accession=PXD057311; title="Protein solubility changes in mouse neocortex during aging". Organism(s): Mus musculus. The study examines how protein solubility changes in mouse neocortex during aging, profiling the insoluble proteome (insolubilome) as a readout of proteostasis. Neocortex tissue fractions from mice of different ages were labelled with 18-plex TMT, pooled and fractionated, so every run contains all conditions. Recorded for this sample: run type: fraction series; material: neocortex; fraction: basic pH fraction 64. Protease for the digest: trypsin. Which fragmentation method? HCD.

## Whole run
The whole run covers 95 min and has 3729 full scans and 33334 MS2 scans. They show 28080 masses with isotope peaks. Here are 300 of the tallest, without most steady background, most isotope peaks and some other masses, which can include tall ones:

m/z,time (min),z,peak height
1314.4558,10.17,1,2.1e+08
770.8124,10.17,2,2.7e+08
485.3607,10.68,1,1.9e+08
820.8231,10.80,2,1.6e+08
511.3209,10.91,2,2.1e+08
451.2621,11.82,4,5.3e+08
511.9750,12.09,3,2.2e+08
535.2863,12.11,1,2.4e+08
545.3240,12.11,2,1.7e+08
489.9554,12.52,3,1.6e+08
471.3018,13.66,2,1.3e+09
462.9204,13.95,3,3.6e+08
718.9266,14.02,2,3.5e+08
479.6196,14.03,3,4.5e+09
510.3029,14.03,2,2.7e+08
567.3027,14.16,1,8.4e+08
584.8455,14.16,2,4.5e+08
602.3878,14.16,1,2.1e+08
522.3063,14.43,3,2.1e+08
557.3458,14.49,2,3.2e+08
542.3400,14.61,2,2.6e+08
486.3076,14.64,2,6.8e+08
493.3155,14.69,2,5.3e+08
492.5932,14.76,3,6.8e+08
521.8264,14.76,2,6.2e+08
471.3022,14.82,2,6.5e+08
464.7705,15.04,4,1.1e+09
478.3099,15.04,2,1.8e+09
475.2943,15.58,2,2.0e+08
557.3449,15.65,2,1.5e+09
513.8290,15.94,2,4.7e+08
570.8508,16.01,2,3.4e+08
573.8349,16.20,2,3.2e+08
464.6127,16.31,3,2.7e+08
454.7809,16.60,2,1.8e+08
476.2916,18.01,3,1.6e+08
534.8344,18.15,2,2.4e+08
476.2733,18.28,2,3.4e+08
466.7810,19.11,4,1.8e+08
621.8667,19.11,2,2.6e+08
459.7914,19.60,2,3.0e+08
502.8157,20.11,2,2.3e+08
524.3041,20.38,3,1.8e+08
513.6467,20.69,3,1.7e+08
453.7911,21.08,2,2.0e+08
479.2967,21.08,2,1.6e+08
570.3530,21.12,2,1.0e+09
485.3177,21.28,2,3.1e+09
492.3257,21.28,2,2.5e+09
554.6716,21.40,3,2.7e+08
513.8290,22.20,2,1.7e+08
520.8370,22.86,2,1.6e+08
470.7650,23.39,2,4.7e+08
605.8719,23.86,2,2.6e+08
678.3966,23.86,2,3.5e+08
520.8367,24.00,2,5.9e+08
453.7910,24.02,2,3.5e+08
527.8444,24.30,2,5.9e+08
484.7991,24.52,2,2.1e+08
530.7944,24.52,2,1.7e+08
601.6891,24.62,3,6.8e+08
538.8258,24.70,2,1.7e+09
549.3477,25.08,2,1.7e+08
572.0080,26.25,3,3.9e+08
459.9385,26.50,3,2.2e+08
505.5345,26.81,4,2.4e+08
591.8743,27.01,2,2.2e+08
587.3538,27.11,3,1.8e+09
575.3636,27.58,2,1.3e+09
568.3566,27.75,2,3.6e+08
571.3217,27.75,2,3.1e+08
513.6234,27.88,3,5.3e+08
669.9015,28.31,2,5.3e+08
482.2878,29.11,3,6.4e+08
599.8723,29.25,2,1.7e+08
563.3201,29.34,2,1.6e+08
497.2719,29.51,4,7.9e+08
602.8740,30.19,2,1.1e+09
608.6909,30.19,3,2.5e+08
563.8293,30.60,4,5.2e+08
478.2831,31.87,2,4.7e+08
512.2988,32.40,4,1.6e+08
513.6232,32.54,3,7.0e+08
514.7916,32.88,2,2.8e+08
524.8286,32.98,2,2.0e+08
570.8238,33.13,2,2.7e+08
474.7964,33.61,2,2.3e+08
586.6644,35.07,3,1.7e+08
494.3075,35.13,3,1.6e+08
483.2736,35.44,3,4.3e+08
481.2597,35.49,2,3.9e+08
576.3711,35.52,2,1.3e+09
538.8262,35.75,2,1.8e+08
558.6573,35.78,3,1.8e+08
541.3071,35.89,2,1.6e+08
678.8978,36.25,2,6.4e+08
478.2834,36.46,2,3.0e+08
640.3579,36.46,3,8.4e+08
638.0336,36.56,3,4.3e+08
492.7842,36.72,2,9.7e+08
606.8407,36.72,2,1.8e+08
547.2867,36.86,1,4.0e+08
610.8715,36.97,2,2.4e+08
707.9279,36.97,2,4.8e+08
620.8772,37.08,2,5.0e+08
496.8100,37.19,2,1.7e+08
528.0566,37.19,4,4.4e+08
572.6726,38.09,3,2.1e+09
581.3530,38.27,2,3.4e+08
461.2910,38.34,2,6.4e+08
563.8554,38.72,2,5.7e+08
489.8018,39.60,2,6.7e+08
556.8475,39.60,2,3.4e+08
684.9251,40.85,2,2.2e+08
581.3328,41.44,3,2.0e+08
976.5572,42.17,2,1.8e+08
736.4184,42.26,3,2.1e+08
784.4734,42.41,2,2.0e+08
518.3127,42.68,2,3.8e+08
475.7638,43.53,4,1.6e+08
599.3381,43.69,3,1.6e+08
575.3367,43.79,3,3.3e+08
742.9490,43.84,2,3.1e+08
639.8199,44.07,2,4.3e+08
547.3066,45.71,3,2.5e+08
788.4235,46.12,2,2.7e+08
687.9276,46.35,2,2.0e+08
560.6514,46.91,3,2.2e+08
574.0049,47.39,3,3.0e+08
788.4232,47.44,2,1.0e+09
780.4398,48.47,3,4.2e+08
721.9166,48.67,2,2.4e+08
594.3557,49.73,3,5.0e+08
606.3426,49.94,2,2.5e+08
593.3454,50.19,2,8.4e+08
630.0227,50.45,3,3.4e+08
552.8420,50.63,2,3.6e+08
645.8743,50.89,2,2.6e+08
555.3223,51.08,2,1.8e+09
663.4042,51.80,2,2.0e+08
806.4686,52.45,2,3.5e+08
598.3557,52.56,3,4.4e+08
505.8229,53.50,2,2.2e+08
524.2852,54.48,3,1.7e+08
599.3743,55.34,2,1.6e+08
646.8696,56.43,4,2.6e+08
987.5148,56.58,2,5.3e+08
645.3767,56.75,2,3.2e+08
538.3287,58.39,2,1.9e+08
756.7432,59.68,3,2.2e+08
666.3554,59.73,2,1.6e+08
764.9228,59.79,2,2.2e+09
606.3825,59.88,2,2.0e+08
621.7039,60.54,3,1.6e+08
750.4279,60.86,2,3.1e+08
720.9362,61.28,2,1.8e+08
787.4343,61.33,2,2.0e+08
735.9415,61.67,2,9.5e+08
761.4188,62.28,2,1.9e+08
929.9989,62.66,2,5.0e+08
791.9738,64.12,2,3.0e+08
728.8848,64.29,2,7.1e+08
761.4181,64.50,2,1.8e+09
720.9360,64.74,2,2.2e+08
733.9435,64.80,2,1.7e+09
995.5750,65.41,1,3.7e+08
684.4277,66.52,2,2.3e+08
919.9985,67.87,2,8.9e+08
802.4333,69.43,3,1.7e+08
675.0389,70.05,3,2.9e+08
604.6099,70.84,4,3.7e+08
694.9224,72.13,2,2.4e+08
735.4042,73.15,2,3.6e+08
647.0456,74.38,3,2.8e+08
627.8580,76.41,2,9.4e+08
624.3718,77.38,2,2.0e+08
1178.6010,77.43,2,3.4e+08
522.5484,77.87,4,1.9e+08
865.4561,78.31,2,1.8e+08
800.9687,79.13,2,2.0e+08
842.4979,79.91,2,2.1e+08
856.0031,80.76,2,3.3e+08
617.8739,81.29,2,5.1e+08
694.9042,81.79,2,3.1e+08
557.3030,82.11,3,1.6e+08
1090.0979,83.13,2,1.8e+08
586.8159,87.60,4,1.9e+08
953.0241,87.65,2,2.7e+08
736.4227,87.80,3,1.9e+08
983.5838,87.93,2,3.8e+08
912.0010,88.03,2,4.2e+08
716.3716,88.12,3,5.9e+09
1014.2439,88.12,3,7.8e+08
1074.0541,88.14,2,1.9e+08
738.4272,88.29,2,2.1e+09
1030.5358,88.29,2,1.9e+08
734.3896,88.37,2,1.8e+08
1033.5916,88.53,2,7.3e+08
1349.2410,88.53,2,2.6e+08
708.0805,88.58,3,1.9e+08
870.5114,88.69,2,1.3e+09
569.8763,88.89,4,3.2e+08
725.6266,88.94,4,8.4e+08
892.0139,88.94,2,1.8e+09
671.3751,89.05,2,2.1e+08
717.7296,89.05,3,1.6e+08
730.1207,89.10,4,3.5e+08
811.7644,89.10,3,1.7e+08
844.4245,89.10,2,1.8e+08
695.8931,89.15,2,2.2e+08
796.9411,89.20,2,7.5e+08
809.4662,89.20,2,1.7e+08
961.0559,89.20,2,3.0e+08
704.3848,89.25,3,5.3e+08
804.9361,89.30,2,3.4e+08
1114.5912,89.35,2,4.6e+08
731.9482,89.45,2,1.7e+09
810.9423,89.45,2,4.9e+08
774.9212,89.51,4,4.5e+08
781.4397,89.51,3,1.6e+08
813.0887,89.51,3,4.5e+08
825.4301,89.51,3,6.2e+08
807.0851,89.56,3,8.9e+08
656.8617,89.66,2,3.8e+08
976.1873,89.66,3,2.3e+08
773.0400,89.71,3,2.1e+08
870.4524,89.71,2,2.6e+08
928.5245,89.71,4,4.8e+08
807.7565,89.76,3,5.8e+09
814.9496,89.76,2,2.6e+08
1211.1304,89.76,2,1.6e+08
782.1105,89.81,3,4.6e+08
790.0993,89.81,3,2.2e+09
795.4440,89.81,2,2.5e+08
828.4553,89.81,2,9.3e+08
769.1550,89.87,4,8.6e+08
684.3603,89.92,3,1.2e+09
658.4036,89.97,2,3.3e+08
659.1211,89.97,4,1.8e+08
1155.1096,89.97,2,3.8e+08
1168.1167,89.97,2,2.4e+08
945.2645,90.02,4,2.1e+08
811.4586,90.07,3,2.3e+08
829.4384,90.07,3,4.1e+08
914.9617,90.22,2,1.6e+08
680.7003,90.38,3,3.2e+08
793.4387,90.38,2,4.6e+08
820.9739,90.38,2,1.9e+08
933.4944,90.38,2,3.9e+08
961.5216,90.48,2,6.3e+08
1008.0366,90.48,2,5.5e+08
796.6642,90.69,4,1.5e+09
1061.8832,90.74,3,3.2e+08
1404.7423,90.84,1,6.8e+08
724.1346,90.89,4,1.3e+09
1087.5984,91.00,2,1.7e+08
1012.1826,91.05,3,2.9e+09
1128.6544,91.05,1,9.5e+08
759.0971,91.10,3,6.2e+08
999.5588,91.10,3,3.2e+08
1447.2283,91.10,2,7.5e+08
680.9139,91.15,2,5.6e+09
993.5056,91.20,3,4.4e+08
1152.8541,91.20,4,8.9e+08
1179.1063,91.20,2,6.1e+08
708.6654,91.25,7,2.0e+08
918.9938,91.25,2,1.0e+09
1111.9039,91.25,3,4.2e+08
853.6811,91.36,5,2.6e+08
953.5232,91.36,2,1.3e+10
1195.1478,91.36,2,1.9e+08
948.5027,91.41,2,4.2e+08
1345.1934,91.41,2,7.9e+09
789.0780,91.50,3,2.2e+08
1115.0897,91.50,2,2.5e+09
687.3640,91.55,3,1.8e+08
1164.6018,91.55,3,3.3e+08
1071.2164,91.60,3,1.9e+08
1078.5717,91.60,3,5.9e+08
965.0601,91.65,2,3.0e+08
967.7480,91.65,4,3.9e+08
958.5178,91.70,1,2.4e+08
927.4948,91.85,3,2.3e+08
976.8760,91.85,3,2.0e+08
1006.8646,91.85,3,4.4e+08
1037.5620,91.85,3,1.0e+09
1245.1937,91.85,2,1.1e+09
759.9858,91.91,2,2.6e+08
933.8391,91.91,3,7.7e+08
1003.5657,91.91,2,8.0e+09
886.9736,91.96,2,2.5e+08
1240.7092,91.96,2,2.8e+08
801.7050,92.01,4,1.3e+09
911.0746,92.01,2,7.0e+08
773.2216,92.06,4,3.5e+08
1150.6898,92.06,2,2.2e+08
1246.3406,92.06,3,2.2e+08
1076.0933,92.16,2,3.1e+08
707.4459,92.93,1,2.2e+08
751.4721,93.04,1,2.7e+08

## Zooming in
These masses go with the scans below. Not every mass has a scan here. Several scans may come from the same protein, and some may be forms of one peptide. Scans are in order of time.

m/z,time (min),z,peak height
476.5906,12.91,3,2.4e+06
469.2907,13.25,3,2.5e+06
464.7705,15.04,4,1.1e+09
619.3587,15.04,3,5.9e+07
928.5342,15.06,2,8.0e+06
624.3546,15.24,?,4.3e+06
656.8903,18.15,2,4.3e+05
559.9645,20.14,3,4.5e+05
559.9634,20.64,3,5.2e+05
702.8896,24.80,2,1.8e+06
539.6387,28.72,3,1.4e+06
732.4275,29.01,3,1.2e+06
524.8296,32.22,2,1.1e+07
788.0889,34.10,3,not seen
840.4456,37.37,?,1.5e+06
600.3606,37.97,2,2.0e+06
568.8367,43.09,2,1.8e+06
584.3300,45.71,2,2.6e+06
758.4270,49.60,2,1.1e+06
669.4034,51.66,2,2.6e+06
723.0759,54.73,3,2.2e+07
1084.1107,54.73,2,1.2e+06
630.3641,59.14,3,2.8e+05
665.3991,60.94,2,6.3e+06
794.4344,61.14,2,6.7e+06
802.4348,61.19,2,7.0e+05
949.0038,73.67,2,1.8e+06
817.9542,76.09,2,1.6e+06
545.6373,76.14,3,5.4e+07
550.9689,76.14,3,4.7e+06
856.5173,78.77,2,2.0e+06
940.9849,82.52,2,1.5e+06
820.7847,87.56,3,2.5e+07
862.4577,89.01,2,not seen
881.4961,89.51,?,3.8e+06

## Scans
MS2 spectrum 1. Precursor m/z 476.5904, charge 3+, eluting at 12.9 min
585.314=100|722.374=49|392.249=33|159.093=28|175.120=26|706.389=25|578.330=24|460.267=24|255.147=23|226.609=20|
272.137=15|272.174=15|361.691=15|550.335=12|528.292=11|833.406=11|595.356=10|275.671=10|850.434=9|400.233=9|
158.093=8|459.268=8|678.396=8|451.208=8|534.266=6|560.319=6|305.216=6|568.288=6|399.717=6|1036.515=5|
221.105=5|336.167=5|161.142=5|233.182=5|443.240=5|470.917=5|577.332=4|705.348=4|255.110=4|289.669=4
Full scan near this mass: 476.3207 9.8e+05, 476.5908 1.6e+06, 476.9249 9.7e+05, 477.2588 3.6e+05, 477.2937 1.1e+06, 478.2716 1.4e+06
Peptide: [TMTpro]-SWQHGQQPR (99%)
Protein: Optineurin (Optn, Q8K3K8)
Marked peaks:
158.09: y1-NH3
159.09: immonium W
175.12: y1
255.15: y2-NH3
272.17: y2
305.22: whole tag
361.69: y6^2
392.25: b1
400.23: y3
451.21: internal QHGQ
470.92: precursor-NH3^3
528.29: y4
550.34: a2
560.32: b2-H2O
568.29: y5-NH3
578.33: b2
585.31: y5
678.40: a3
705.35: y6-NH3
706.39: b3
722.37: y6
833.41: y7-NH3
850.43: y7
1036.52: y8

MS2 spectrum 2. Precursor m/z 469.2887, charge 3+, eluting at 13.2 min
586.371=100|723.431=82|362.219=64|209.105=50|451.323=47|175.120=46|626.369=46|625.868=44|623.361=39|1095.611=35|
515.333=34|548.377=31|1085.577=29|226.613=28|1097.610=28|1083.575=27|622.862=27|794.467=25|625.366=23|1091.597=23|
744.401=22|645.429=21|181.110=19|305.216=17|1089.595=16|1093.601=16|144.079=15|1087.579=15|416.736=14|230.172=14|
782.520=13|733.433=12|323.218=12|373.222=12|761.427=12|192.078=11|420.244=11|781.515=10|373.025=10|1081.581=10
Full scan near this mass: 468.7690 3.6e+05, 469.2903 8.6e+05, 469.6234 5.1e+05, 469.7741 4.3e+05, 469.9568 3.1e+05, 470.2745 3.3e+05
Peptide: [TMTpro]-DRGQPPK[TMTpro] (90%)
Protein: Protocadherin 7 (Pcdh7, A0A0A6YY83)
Marked peaks:
305.22: whole tag
323.22: y3^2
420.24: b1
451.32: y1
548.38: y2
645.43: y3
733.43: a4
744.40: b4-NH3
761.43: b4

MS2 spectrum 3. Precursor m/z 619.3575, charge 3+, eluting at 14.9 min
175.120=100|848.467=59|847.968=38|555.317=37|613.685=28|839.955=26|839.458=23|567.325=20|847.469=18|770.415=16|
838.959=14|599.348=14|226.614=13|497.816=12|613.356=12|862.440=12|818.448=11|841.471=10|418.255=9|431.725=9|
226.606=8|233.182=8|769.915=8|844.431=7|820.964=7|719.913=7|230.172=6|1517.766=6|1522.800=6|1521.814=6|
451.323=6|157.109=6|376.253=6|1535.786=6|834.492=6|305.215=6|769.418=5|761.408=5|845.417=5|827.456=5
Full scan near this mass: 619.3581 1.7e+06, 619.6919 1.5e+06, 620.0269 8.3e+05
Peptide: [TMTpro]-AAK[TMTpro]DEVSESRR (90%)
Protein: Neurofilament light polypeptide (Nefl, P08551)
Marked peaks:
157.11: y1-H2O
175.12: y1
305.22: whole tag
376.25: b1
418.26: y3
431.73: y7^2
497.82: b4^2
613.36: precursor-H2O^3
613.69: precursor-NH3^3
719.91: b8^2
841.47: b10^2
844.43: y7-H2O
845.42: y7-NH3
862.44: y7

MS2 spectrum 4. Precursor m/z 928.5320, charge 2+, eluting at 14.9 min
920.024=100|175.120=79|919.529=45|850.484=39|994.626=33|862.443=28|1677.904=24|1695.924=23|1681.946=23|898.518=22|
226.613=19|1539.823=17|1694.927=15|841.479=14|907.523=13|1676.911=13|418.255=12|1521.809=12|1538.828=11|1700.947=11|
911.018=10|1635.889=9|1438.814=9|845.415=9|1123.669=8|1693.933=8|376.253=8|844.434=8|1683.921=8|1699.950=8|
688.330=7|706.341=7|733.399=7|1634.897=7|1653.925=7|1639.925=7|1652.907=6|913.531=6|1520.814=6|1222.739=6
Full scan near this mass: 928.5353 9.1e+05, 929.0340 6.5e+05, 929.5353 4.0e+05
The same neutral mass as scan 3, at another charge and at about the same time. Shared peaks include that scan's b1, b10^2, y1, y3 and y7.
Peptide: [TMTpro]-AAK[TMTpro]DEVSESRR (99%)
Protein: Neurofilament light polypeptide (Nefl, P08551)
Marked peaks:
175.12: y1
376.25: b1
418.26: y3
733.40: y6
841.48: b10^2
844.43: y7-H2O
845.42: y7-NH3
862.44: y7
919.53: precursor-H2O^2
920.02: precursor-NH3^2
994.63: b4
1123.67: b5
1222.74: b6
1438.81: b8
1681.95: b10

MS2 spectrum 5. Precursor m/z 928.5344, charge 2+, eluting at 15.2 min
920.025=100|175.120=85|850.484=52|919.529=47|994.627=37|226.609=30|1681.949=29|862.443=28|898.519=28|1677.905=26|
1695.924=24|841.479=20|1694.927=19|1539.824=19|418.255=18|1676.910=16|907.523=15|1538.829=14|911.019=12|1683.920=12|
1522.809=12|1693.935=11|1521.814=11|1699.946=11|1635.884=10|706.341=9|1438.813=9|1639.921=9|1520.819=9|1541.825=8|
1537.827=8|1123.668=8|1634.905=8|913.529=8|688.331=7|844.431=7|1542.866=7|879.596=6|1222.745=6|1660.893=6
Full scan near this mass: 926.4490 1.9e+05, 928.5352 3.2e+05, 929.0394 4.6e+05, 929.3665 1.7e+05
Same neutral mass as scan 3, at another charge and at about the same time. The peaks in common include that scan's b10^2, y1, y3 and y7.
Peptide: [TMTpro]-AAK[TMTpro]DEVSESRR (99%)
Protein: Neurofilament light polypeptide (Nefl, P08551)
Marked peaks:
175.12: y1
418.26: y3
841.48: b10^2
844.43: y7-H2O
862.44: y7
879.60: b3
919.53: precursor-H2O^2
920.03: precursor-NH3^2
994.63: b4
1123.67: b5
1222.75: b6
1438.81: b8
1681.95: b10

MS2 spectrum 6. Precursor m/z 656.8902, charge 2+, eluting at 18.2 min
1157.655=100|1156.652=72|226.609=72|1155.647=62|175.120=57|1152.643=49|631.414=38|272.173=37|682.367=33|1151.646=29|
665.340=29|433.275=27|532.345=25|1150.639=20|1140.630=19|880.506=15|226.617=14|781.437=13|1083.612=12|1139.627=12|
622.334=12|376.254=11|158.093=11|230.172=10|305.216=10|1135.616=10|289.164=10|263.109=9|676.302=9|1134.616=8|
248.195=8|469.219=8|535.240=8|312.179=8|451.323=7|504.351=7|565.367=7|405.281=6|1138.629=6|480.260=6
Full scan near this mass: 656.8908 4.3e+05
Peptide: [TMTpro]-QVVPVSSHR (99%)
Protein: Nuclear pore membrane glycoprotein 210 (Nup210, Q9QY81)
Marked peaks:
158.09: y1-NH3
175.12: y1
305.22: whole tag
312.18: y2
405.28: a1
433.28: b1
469.22: y4-NH3
504.35: a2
532.35: b2
631.41: b3
665.34: y6-NH3
682.37: y6
781.44: y7
880.51: y8

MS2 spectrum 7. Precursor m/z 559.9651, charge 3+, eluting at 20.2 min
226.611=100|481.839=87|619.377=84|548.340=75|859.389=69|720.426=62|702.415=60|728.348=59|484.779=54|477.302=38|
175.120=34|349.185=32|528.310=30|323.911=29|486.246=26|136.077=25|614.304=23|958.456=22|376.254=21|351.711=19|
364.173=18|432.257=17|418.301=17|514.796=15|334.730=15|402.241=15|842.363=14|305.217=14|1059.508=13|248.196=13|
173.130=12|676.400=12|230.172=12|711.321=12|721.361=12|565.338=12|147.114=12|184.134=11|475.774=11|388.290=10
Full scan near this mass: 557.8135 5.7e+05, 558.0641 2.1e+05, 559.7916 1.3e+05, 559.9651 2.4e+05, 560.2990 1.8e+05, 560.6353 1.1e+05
Peptide: [TMTpro]-ATAATVMNQHSSR (99%)
Protein: Kinesin-like protein KIFC2 (Kifc2, O08672)
Marked peaks:
175.12: y1
305.22: whole tag
349.19: y3
376.25: b1
477.30: b2
486.25: y4
548.34: b3
614.30: y5
619.38: b4
702.42: b5-H2O
711.32: y6-NH3
720.43: b5
728.35: y6
842.36: y7-NH3
859.39: y7
958.46: y8
1059.51: y9

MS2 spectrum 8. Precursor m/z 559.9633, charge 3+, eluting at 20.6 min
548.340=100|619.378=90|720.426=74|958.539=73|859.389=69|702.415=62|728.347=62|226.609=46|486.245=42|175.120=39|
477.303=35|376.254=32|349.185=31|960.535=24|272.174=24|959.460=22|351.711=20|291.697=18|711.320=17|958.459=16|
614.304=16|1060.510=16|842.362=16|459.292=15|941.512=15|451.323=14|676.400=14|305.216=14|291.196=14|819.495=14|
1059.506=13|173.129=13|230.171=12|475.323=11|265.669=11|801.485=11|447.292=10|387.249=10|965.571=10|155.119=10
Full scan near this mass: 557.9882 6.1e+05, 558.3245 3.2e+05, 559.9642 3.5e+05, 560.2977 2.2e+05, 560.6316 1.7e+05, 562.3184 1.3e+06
Same precursor as scan 7 and at about the same time. Recurring here: scan 7's y1, y3, y4, y5, y6, y7, y8 and y9.
Peptide: [TMTpro]-ATAATVMNQHSSR (99%)
Protein: Kinesin-like protein KIFC2 (Kifc2, O08672)
Marked peaks:
175.12: y1
305.22: whole tag
349.19: y3
376.25: b1
459.29: b2-H2O
477.30: b2
486.25: y4
548.34: b3
614.30: y5
619.38: b4
702.42: b5-H2O
711.32: y6-NH3
720.43: b5
728.35: y6
801.49: b6-H2O
819.50: b6
842.36: y7-NH3
859.39: y7
958.46: y8
1059.51: y9
1060.51: y9 isotope

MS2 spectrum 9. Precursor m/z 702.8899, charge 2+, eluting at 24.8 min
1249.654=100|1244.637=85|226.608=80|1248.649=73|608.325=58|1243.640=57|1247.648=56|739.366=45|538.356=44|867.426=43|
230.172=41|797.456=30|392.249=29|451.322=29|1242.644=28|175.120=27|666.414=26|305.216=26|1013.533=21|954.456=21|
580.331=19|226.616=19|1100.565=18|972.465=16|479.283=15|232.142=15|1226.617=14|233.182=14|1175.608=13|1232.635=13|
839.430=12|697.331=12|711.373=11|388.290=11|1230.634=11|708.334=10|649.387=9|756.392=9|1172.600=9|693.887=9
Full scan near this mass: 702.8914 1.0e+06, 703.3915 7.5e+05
Peptide: [TMTpro]-SSEMQSK[TMTpro] (99%)
Protein: Transcription factor 20 (Tcf20, Q9EPQ8)
Marked peaks:
305.22: whole tag
392.25: b1
451.32: y1
479.28: b2
538.36: y2
580.33: a3
608.33: b3
649.39: y3-NH3
666.41: y3
693.89: precursor-H2O^2
711.37: a4
739.37: b4
797.46: y4
839.43: a5
867.43: b5
954.46: b6
1013.53: y6

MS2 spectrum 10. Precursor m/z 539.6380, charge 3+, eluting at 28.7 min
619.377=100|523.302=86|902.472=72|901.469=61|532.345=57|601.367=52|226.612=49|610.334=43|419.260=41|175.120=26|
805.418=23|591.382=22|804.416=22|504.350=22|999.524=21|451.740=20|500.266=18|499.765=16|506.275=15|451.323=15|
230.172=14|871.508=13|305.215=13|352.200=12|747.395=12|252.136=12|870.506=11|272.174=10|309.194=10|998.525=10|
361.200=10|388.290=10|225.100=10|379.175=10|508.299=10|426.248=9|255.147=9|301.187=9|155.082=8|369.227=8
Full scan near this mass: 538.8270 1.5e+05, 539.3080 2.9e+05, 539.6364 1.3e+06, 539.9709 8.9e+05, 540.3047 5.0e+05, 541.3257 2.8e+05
Peptide: [TMTpro]-GGLSPPGHSPGPPR (99%)
Protein: Potassium/sodium hyperpolarization-activated cyclic nucleotide-gated channel 4 (Hcn4, O70507)
Marked peaks:
155.08: internal PG
175.12: y1
225.10: internal HS
252.14: internal PPG
255.15: y2-NH3
272.17: y2
305.22: whole tag
352.20: y3-NH3
369.23: y3
379.18: internal PGHS
419.26: b2
426.25: y4
499.77: y10^2
500.27: y10^2 isotope
504.35: a3
506.28: y5-NH3
523.30: y5
532.35: b3
591.38: a4
601.37: b4-H2O
610.33: y6
619.38: b4
747.40: y7
804.42: y8
805.42: y8 isotope
870.51: b7
901.47: y9
998.53: y10

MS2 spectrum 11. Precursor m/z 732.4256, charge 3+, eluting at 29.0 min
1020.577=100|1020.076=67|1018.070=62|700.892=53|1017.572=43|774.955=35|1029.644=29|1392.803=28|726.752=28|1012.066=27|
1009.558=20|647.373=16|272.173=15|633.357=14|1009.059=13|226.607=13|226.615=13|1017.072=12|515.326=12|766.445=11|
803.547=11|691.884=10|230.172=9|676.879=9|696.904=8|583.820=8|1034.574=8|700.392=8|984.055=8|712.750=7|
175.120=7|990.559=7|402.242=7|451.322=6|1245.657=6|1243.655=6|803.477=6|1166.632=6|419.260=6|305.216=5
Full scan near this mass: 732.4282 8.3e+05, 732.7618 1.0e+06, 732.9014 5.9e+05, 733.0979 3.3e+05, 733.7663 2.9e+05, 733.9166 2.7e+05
Peptide: [TMTpro]-NLDRPHEPEK[TMTpro]VPR (99%)
Protein: Actin-binding protein WASF1 (Wasf1, Q8R5H6)
Marked peaks:
175.12: y1
272.17: y2
305.22: whole tag
402.24: b4^2
419.26: b1
515.33: y6^2
583.82: b7^2
647.37: b3
696.90: y9^2
726.75: precursor-NH3^3
766.45: y10-NH3^2
774.96: y10^2
803.48: b4
803.55: y4
1029.64: y6
1166.63: b7
1392.80: y9

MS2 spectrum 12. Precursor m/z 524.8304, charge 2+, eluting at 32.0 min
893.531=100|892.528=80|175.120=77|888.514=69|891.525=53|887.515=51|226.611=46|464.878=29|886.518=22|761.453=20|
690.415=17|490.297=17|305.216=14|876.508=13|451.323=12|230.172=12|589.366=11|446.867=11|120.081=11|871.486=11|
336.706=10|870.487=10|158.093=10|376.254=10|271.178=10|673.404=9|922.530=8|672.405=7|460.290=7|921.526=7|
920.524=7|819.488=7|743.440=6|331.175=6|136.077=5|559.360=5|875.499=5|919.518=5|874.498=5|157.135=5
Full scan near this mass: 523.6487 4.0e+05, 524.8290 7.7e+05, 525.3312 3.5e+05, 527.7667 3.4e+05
Peptide: [TMTpro]-ANVTAIR (99%)
Protein: T-complex protein 1 subunit gamma (Cct3, P80318)
Marked peaks:
158.09: y1-NH3
175.12: y1
271.18: y2-NH3
305.22: whole tag
376.25: b1
460.29: y4
490.30: b2
559.36: y5
589.37: b3
672.41: b4-H2O
673.40: y6
690.42: b4
743.44: b5-H2O
761.45: b5

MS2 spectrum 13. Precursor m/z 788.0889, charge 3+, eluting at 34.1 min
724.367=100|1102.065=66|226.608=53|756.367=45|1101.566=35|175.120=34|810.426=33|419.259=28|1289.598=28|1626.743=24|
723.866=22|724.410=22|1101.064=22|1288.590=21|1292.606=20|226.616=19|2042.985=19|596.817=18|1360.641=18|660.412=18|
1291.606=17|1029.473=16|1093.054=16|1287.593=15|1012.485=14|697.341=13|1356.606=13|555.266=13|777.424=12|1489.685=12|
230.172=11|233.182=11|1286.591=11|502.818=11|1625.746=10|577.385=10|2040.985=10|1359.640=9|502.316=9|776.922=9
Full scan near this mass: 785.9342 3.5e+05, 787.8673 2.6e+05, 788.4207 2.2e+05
Peptide: [TMTpro]-K[TMTpro]HEAFESDLAAHQDR (99%)
Protein: Alpha-actinin-1 (Actn1, Q7TPR4) (or a close relative)
Marked peaks:
175.12: y1
502.32: b3^2
502.82: b3^2 isotope
555.27: y4
697.34: y6
776.92: b8^2
777.42: b8^2 isotope
810.43: y7
1012.49: y9
1288.59: y11
1289.60: y11 isotope
1359.64: y12
1625.75: y14

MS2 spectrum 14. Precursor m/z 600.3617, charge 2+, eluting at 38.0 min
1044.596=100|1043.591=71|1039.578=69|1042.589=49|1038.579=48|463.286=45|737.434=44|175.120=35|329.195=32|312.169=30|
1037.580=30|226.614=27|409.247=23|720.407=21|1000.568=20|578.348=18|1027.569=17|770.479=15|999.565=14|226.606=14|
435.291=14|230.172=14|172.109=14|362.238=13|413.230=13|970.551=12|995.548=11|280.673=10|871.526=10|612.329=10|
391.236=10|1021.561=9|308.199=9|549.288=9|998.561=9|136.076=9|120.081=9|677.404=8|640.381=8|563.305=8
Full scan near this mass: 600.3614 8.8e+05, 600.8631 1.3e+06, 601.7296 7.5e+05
Peptide: [TMTpro]-GTPPLTPGR (99%)
Protein: Potassium/sodium hyperpolarization-activated cyclic nucleotide-gated channel 4 (Hcn4, O70507)
Marked peaks:
175.12: y1
308.20: internal PPL
312.17: y3-NH3
329.20: y3
362.24: b1
409.25: internal TPPL
435.29: a2
463.29: b2
640.38: y6
720.41: y7-NH3
737.43: y7
770.48: b5
871.53: b6

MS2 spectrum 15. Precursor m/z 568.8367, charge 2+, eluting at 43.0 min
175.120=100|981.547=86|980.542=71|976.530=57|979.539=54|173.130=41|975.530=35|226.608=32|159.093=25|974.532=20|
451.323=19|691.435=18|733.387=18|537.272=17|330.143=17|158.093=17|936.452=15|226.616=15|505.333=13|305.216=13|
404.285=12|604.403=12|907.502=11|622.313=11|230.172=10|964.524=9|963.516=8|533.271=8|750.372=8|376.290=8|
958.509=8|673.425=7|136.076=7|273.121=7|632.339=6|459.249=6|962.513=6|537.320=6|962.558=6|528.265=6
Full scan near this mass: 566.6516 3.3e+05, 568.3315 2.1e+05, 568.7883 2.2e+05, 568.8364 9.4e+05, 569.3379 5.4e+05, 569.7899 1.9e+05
Peptide: [TMTpro]-VTVSVGDR (99%)
Protein: Nuclear pore membrane glycoprotein 210 (Nup210, Q9QY81)
Marked peaks:
158.09: y1-NH3
175.12: y1
273.12: y2-NH3
305.22: whole tag
330.14: y3-NH3
376.29: a1
404.29: b1
505.33: b2
533.27: y5
604.40: b3
632.34: y6
673.43: b4-H2O
691.44: b4
733.39: y7
962.56: b7

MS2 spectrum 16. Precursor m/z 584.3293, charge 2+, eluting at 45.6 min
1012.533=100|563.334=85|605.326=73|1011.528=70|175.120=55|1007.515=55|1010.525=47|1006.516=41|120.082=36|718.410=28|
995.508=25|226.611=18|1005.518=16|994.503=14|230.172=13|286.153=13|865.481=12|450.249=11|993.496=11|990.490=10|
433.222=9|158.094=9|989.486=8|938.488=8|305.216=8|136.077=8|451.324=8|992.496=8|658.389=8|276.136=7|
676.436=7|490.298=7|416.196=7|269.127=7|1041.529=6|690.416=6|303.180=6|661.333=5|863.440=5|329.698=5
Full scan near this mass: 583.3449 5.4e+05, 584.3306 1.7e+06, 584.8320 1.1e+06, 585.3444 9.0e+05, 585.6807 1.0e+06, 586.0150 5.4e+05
Peptide: [TMTpro]-GQDIFQR (99%)
Protein: DnaJ heat shock protein family (Hsp40) member C13 (Dnajc13, D4AFX7)
Marked peaks:
120.08: immonium F
158.09: y1-NH3
175.12: y1
286.15: y2-NH3
303.18: y2
305.22: whole tag
433.22: y3-NH3
450.25: y3
490.30: b2
563.33: y4
605.33: b3
661.33: y5-NH3
690.42: a4
718.41: b4
865.48: b5

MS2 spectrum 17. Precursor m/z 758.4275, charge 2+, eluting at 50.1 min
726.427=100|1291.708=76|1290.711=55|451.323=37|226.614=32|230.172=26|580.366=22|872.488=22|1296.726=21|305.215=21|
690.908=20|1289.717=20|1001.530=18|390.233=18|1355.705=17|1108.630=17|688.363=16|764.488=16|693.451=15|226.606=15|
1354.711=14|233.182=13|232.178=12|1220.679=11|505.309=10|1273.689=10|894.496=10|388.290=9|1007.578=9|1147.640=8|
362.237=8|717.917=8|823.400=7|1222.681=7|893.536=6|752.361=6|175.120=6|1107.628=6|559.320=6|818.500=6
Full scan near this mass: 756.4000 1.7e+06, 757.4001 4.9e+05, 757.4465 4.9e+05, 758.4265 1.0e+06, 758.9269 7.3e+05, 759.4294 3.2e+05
Peptide: [TMTpro]-GM[Oxidation]NEALEK[TMTpro] (99%)
Protein: Neurofilament light polypeptide (Nefl, P08551)
Marked peaks:
305.22: whole tag
362.24: b1
451.32: y1
559.32: b3-CH4SO
580.37: y2
688.36: b4-CH4SO
693.45: y3
726.43: precursor-CH4SO^2
752.36: b4
764.49: y4
823.40: b5
872.49: b6-CH4SO
893.54: y5
1001.53: b7-CH4SO
1007.58: y6

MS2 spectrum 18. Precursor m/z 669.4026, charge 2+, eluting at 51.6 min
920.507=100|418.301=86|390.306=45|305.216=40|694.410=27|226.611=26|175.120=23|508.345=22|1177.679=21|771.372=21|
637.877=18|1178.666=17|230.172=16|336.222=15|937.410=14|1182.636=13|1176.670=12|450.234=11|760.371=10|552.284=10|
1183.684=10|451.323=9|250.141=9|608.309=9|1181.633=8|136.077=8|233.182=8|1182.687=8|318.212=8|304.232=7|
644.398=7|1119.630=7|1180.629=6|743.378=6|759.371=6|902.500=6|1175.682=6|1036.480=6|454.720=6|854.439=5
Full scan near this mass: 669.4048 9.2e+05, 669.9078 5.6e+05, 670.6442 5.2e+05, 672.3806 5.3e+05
Peptide: [TMTpro]-LPEGEGK[TMTpro] (95%)
Protein: FERM and PDZ domain-containing protein 4 (Frmpd4, A2AFR3)
Marked peaks:
305.22: whole tag
390.31: a1
418.30: b1
451.32: y1
508.35: y2
644.40: b3
694.41: y4
902.50: y6-H2O
920.51: y6

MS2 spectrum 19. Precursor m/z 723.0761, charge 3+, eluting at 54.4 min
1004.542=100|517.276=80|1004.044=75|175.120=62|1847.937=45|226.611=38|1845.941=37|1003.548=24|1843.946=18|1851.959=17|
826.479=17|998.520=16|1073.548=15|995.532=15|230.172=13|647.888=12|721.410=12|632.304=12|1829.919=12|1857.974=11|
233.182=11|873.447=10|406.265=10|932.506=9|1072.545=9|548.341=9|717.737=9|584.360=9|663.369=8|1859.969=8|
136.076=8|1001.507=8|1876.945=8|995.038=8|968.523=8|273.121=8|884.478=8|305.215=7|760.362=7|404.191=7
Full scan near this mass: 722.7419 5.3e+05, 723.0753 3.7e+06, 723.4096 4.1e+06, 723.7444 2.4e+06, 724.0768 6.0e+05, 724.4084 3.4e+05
Peptide: [TMTpro]-TQEK[TMTpro]AQLQDLNDR (99%)
Protein: Neurofilament light polypeptide (Nefl, P08551)
Marked peaks:
175.12: y1
273.12: y2-NH3
305.22: whole tag
404.19: y3
406.27: b1
517.28: y4
548.34: b4^2
632.30: y5
647.89: b6^2
663.37: b3
760.36: y6
873.45: y7
1001.51: y8
1072.55: y9

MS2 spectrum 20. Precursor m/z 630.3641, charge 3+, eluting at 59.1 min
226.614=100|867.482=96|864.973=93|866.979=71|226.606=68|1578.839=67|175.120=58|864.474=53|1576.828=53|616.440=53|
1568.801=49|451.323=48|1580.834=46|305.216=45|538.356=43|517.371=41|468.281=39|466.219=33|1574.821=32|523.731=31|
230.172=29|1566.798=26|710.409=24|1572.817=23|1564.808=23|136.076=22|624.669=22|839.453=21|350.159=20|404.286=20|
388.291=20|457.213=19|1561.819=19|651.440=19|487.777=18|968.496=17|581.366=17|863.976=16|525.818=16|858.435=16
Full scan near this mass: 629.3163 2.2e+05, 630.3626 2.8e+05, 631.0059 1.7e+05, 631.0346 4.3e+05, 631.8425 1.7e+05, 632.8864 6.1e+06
Peptide: [TMTpro]-YIEEENRLSK[TMTpro] (99%)
Protein: Multiple C2 and transmembrane domain-containing protein 1 (Mctp1, E9PV86)
Marked peaks:
136.08: immonium Y
305.22: whole tag
451.32: y1
468.28: b1
525.82: y6^2
538.36: y2
581.37: b2
651.44: y3
710.41: b3
839.45: b4
968.50: b5

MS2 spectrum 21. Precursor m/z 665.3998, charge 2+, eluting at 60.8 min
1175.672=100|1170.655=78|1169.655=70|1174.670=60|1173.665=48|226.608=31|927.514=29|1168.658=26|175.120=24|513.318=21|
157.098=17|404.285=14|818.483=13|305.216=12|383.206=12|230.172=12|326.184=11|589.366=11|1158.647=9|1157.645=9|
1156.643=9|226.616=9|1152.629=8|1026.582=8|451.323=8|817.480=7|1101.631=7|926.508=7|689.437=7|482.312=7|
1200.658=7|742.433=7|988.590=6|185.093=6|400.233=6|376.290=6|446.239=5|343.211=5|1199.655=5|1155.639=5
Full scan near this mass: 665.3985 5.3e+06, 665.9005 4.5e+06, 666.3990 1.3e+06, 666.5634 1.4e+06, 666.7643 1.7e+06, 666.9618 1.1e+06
Peptide: [TMTpro]-VGQVELGPAR (99%)
Protein: Kinesin-like protein KIFC2 (Kifc2, O08672)
Marked peaks:
175.12: y1
305.22: whole tag
326.18: y3-NH3
343.21: y3
376.29: a1
383.21: y4-NH3
400.23: y4
404.29: b1
513.32: y5
589.37: b3
817.48: b5
926.51: y9

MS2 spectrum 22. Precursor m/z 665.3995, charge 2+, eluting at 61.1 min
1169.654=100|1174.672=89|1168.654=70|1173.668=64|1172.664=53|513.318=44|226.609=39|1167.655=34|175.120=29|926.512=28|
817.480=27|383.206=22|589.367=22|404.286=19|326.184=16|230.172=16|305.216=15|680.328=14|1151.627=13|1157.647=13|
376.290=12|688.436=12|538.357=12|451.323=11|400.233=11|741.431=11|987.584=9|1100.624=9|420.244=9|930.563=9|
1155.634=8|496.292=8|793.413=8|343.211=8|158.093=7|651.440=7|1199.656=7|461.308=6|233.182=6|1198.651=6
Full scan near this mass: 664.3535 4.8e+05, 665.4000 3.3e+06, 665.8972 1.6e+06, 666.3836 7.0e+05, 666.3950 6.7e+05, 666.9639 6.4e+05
Same precursor as scan 21 and at about the same time. Recurring here: scan 21's b1, b3, b5, y1, y3, y4, y5 and y9.
Peptide: [TMTpro]-VGQVELGPAR (99%)
Protein: Kinesin-like protein KIFC2 (Kifc2, O08672)
Marked peaks:
158.09: y1-NH3
175.12: y1
305.22: whole tag
326.18: y3-NH3
343.21: y3
376.29: a1
383.21: y4-NH3
400.23: y4
404.29: b1
461.31: b2
496.29: y5-NH3
513.32: y5
589.37: b3
688.44: b4
741.43: y7
817.48: b5
926.51: y9
930.56: b6
987.58: b7

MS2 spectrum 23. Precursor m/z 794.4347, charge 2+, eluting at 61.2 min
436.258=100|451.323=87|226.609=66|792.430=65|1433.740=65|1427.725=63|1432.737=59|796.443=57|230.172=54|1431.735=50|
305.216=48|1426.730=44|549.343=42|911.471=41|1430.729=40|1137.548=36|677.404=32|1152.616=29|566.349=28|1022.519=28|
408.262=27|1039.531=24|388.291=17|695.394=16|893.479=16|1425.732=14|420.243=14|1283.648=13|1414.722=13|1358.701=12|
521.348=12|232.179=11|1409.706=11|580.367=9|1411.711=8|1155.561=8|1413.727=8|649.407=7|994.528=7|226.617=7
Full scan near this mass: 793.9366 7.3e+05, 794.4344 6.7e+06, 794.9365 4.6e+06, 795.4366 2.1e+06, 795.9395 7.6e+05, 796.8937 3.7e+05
Peptide: [TMTpro]-MLQDTEDK[TMTpro] (99%)
Protein: Actin-binding protein WASF1 (Wasf1, Q8R5H6) (or a close relative)
Marked peaks:
305.22: whole tag
408.26: a1
436.26: b1
451.32: y1
521.35: a2
549.34: b2
566.35: y2
649.41: a3
677.40: b3
695.39: y3
792.43: b4
796.44: y4
893.48: b5
911.47: y5
994.53: a6
1022.52: b6
1039.53: y6
1137.55: b7
1152.62: y7

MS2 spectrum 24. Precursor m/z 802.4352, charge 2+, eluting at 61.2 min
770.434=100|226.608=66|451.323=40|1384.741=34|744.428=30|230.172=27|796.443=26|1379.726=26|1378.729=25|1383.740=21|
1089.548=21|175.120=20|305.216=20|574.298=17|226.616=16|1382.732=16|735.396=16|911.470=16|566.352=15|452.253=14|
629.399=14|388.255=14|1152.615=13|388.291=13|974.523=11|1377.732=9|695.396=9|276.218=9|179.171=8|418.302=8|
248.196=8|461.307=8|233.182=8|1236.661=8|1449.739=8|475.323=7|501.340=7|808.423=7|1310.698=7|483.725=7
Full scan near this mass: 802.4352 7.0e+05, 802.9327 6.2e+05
Against scan 23, the neutral mass is about 16.00 Da heavier. The peaks in common include that scan's y1, y2, y3, y4, y5 and y7. Shifted by that mass: that scan's b1 to 452.25, b4 to 808.42.
Peptide: [TMTpro]-M[Oxidation]LQDTEDK[TMTpro] (99%)
Protein: Actin-binding protein WASF1 (Wasf1, Q8R5H6) (or a close relative)
Marked peaks:
305.22: whole tag
451.32: y1
452.25: b1
501.34: b2-CH4SO
566.35: y2
629.40: b3-CH4SO
695.40: y3
744.43: b4-CH4SO
770.43: precursor-CH4SO^2
796.44: y4
808.42: b4
911.47: y5
974.52: b6-CH4SO
1089.55: b7-CH4SO
1152.62: y7

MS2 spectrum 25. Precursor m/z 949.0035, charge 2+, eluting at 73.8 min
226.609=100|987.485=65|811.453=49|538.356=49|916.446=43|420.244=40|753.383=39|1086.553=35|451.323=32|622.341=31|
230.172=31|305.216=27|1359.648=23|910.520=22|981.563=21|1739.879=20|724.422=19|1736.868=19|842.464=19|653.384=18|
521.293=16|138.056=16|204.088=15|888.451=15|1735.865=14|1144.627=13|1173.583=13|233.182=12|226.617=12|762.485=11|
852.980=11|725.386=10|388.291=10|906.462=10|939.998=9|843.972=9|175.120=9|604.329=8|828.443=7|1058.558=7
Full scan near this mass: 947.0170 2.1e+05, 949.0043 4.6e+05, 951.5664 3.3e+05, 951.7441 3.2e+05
Peptide: [TMTpro]-DTTMYAVSADSK[TMTpro] (99%)
Protein: Mitochondrial-processing peptidase subunit alpha (Pmpca, Q9DC61)
Marked peaks:
305.22: whole tag
420.24: b1
451.32: y1
521.29: b2
538.36: y2
604.33: b3-H2O
622.34: b3
653.38: y3
724.42: y4
725.39: a4
753.38: b4
811.45: y5
888.45: a5
910.52: y6
916.45: b5
940.00: precursor-H2O^2
981.56: y7
987.49: b6
1058.56: a7
1086.55: b7
1144.63: y8
1173.58: b8
1359.65: b10

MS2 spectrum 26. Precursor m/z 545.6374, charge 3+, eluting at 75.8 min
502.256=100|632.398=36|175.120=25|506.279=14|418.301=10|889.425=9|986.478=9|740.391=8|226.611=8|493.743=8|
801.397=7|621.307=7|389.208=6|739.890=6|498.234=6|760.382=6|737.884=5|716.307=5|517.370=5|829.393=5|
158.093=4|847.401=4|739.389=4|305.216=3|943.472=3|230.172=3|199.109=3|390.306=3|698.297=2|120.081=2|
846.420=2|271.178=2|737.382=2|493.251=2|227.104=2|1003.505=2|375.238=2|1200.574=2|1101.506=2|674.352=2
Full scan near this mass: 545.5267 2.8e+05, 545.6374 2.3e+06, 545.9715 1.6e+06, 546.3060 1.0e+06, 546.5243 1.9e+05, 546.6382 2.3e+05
Peptide: [TMTpro]-LVDPERDMSLR (99%)
Protein: Caprin-1 (Caprin1, Q60865)
Marked peaks:
158.09: y1-NH3
175.12: y1
199.11: internal PE-CO
227.10: internal PE
271.18: y2-NH3
305.22: whole tag
375.24: y3
389.21: y6^2
390.31: a1
418.30: b1
493.25: y8-H2O^2
493.74: y8-NH3^2
498.23: internal DPER
502.26: y8^2
506.28: y4
517.37: b2
621.31: y5
632.40: b3
674.35: b9^2
716.31: internal PERDMS
760.38: y6-NH3
889.43: y7-NH3
986.48: y8-NH3
1003.51: y8
1101.51: y9-NH3
1200.57: y10-NH3

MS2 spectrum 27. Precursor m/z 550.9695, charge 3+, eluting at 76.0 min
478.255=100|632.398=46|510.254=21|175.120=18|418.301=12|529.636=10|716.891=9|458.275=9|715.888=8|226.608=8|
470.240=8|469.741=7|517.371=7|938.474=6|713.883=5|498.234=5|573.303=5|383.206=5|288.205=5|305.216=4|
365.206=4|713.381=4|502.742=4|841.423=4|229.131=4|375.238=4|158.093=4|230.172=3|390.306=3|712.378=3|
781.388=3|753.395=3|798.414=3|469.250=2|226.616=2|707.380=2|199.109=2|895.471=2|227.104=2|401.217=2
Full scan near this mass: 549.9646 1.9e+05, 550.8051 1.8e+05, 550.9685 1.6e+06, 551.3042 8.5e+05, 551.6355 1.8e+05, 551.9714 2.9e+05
Compared with scan 26, the neutral mass is about 16.00 Da heavier. Shared peaks include that scan's b1, b2, b3, y1 and y3. Moved by the same mass, divided by the ion's charge: scan 26's y8^2 to 510.25.
Peptide: [TMTpro]-LVDPERDM[Oxidation]SLR (99%)
Protein: Caprin-1 (Caprin1, Q60865)
Marked peaks:
158.09: y1-NH3
175.12: y1
288.21: y2
305.22: whole tag
375.24: y3
383.21: internal PER
390.31: a1
418.30: b1
458.28: y4-CH4SO
478.26: y8-CH4SO^2
498.23: internal DPER
510.25: y8^2
517.37: b2
529.64: precursor-CH4SO^3
573.30: y5-CH4SO
632.40: b3

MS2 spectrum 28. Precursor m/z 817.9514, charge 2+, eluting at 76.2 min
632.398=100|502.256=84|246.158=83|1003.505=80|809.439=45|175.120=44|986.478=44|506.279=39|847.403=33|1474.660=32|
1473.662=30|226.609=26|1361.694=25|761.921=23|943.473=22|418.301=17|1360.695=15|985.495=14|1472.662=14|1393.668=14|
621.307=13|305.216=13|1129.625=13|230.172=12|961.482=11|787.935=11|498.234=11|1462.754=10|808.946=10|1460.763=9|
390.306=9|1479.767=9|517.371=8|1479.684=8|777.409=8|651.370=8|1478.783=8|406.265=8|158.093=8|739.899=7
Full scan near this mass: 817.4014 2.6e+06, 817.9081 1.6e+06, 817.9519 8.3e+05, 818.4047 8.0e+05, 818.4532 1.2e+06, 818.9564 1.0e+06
The same neutral mass as scan 26, in a different charge state and at about the same time. The peaks in common include scan 26's b1, b2, b3, y1, y4, y5, y8 and y8^2.
Peptide: [TMTpro]-LVDPERDMSLR (99%)
Protein: Caprin-1 (Caprin1, Q60865)
Marked peaks:
158.09: y1-NH3
175.12: y1
305.22: whole tag
390.31: a1
418.30: b1
498.23: internal DPER
502.26: y8^2
506.28: y4
517.37: b2
621.31: y5
632.40: b3
777.41: y6
808.95: precursor-H2O^2
809.44: precursor-NH3^2
985.50: y8-H2O
986.48: y8-NH3
1003.51: y8
1129.63: b7

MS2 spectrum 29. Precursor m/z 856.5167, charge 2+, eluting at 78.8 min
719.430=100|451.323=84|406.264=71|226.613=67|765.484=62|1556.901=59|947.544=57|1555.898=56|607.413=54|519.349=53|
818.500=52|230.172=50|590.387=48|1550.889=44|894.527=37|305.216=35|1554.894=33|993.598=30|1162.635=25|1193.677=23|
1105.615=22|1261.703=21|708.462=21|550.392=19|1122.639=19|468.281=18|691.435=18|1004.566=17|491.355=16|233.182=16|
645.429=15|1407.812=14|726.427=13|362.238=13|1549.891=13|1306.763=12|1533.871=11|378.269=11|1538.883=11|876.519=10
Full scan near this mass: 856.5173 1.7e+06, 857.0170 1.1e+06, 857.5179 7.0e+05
Peptide: [TMTpro]-TIAEVEGTGVK[TMTpro] (99%)
Protein: Arrestin domain-containing protein 1 (Arrdc1, Q99KN1)
Marked peaks:
305.22: whole tag
378.27: a1
406.26: b1
451.32: y1
491.36: a2
519.35: b2
550.39: y2
590.39: b3
607.41: y3
691.44: y4-NH3
708.46: y4
719.43: b4
765.48: y5
818.50: b5
876.52: y6-H2O
894.53: y6
947.54: b6
993.60: y7
1004.57: b7
1105.62: b8
1122.64: y8
1162.64: b9
1193.68: y9
1261.70: b10
1306.76: y10

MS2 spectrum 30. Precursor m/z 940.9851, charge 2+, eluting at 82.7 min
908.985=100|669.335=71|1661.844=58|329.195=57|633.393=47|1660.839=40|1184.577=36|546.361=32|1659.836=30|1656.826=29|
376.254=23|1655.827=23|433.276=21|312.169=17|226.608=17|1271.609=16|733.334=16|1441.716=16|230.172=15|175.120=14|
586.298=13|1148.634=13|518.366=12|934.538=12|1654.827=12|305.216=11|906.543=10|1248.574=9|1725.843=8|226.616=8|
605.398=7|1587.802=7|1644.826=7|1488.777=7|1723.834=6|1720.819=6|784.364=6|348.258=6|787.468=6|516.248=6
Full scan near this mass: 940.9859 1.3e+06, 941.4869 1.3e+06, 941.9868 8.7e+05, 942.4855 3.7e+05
Peptide: [TMTpro]-AGLSPGFVDM[Oxidation]GAEPGR (99%)
Protein: Lysophospholipid acyltransferase LPCAT4 (Lpcat4, Q6NVG1)
Marked peaks:
175.12: y1
305.22: whole tag
312.17: y3-NH3
329.20: y3
348.26: a1
376.25: b1
433.28: b2
516.25: internal PGFVD
518.37: a3
546.36: b3
586.30: y6
605.40: a4
633.39: b4
669.34: y7-CH4SO
733.33: y7
784.36: y8-CH4SO
787.47: b6
906.54: a7
908.99: precursor-CH4SO^2
934.54: b7
1148.63: b9
1184.58: y12-CH4SO
1248.57: y12
1271.61: y13-CH4SO
1441.72: y15-CH4SO
1488.78: b13-CH4SO

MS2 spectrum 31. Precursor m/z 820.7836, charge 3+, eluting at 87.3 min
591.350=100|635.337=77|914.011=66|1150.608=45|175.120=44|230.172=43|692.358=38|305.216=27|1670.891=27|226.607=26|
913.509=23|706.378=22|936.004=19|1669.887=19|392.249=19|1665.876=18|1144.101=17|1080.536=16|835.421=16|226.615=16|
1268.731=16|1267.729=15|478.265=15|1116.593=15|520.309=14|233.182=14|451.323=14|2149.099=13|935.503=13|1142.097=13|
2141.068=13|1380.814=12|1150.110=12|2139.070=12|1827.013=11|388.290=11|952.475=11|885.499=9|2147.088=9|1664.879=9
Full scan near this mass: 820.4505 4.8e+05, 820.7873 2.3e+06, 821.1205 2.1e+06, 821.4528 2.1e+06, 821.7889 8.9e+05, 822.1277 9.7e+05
Peptide: [TMTpro]-SQDGPYQIK[TMTpro]EDITTTR (99%)
Protein: Receptor-type tyrosine-protein phosphatase S (Ptprs, B0V2N1)
Marked peaks:
175.12: y1
305.22: whole tag
392.25: b1
478.27: y4
520.31: b2
591.35: y5
635.34: b3
692.36: b4
706.38: y6
835.42: y7
913.51: y13^2
935.50: b11^2
936.00: b11^2 isotope
952.48: b6
1080.54: b7
1267.73: y8
1268.73: y8 isotope
1380.81: y9

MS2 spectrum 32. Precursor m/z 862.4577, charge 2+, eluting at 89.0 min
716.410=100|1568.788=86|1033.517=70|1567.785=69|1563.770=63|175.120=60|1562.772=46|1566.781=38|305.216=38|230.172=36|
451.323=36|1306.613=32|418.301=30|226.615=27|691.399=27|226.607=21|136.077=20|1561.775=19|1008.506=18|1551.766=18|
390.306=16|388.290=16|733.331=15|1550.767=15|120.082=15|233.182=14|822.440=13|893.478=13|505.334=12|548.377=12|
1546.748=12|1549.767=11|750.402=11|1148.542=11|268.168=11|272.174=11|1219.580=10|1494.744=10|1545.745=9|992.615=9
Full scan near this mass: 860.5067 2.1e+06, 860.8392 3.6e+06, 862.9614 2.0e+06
Peptide: [TMTpro]-LSADMADNSNLIR (99%)
Protein: BBSome complex member BBS2 (Bbs2, Q9CWF6)
Marked peaks:
175.12: y1
305.22: whole tag
390.31: a1
418.30: b1
505.33: b2
548.38: a3
691.40: b4
716.41: y6
822.44: b5
893.48: b6
1008.51: b7
1033.52: y9
1148.54: y10
1219.58: y11
1306.61: y12

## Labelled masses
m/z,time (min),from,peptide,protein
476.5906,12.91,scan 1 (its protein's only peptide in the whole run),[TMTpro]-SWQHGQQPR,Optn (rests on one peptide)
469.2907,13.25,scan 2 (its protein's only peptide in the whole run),[TMTpro]-DRGQPPK[TMTpro],Pcdh7 (rests on one peptide)
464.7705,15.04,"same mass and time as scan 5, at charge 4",[TMTpro]-AAK[TMTpro]DEVSESRR,Nefl
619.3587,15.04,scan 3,[TMTpro]-AAK[TMTpro]DEVSESRR,Nefl
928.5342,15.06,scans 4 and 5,[TMTpro]-AAK[TMTpro]DEVSESRR,Nefl
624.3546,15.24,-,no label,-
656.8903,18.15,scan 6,[TMTpro]-QVVPVSSHR,Nup210
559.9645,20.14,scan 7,[TMTpro]-ATAATVMNQHSSR,Kifc2
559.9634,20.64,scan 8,[TMTpro]-ATAATVMNQHSSR,Kifc2
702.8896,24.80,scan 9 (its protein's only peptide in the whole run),[TMTpro]-SSEMQSK[TMTpro],Tcf20 (rests on one peptide)
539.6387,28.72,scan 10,[TMTpro]-GGLSPPGHSPGPPR,Hcn4
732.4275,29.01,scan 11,[TMTpro]-NLDRPHEPEK[TMTpro]VPR,Wasf1
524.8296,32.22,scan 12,[TMTpro]-ANVTAIR,Cct3
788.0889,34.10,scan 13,[TMTpro]-K[TMTpro]HEAFESDLAAHQDR,Actn1 (or a close relative)
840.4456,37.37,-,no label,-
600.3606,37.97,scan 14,[TMTpro]-GTPPLTPGR,Hcn4
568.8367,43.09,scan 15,[TMTpro]-VTVSVGDR,Nup210
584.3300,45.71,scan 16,[TMTpro]-GQDIFQR,Dnajc13
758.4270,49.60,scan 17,[TMTpro]-GM[Oxidation]NEALEK[TMTpro],Nefl
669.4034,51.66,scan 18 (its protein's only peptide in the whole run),[TMTpro]-LPEGEGK[TMTpro],Frmpd4 (rests on one peptide)
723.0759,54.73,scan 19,[TMTpro]-TQEK[TMTpro]AQLQDLNDR,Nefl
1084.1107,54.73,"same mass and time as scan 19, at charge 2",[TMTpro]-TQEK[TMTpro]AQLQDLNDR,Nefl
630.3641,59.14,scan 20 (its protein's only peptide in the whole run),[TMTpro]-YIEEENRLSK[TMTpro],Mctp1 (rests on one peptide)
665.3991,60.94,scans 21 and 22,[TMTpro]-VGQVELGPAR,Kifc2
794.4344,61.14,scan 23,[TMTpro]-MLQDTEDK[TMTpro],Wasf1 (or a close relative)
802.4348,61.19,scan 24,[TMTpro]-M[Oxidation]LQDTEDK[TMTpro],Wasf1 (or a close relative)
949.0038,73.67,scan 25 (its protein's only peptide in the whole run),[TMTpro]-DTTMYAVSADSK[TMTpro],Pmpca (rests on one peptide)
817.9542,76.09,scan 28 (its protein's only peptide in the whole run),[TMTpro]-LVDPERDMSLR,Caprin1 (rests on one peptide)
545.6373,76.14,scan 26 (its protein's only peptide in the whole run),[TMTpro]-LVDPERDMSLR,Caprin1 (rests on one peptide)
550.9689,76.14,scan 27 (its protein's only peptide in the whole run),[TMTpro]-LVDPERDM[Oxidation]SLR,Caprin1 (rests on one peptide)
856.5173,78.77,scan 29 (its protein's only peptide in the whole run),[TMTpro]-TIAEVEGTGVK[TMTpro],Arrdc1 (rests on one peptide)
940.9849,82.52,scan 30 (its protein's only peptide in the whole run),[TMTpro]-AGLSPGFVDM[Oxidation]GAEPGR,Lpcat4 (rests on one peptide)
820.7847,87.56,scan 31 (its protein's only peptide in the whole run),[TMTpro]-SQDGPYQIK[TMTpro]EDITTTR,Ptprs (rests on one peptide)
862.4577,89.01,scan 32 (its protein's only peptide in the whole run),[TMTpro]-LSADMADNSNLIR,Bbs2 (rests on one peptide)
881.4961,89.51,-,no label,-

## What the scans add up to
- Scans 3, 4, 5, 17 and 19: 3 peptides of Neurofilament light polypeptide (Nefl, P08551). These scans cover residues 88-100, 301-311 and 325-332 of its 543 residues.
- Scans 6 and 15: 2 peptides of Nuclear pore membrane glycoprotein 210 (Nup210, Q9QY81). These scans cover residues 775-783 and 1577-1584 of its 1886 residues.
- Scans 7, 8, 21 and 22: 2 peptides of Kinesin-like protein KIFC2 (Kifc2, O08672). These scans cover residues 589-601 and 729-738 of its 792 residues.
- Scans 10 and 14: 2 peptides of Potassium/sodium hyperpolarization-activated cyclic nucleotide-gated channel 4 (Hcn4, O70507). These scans cover residues 1023-1036 and 1070-1078 of its 1201 residues.
- Scans 11, 23 and 24: 2 peptides of Actin-binding protein WASF1 (Wasf1, Q8R5H6). These scans cover residues 165-172 and 183-195 of its 559 residues. 1 of the peptides could also come from a close relative.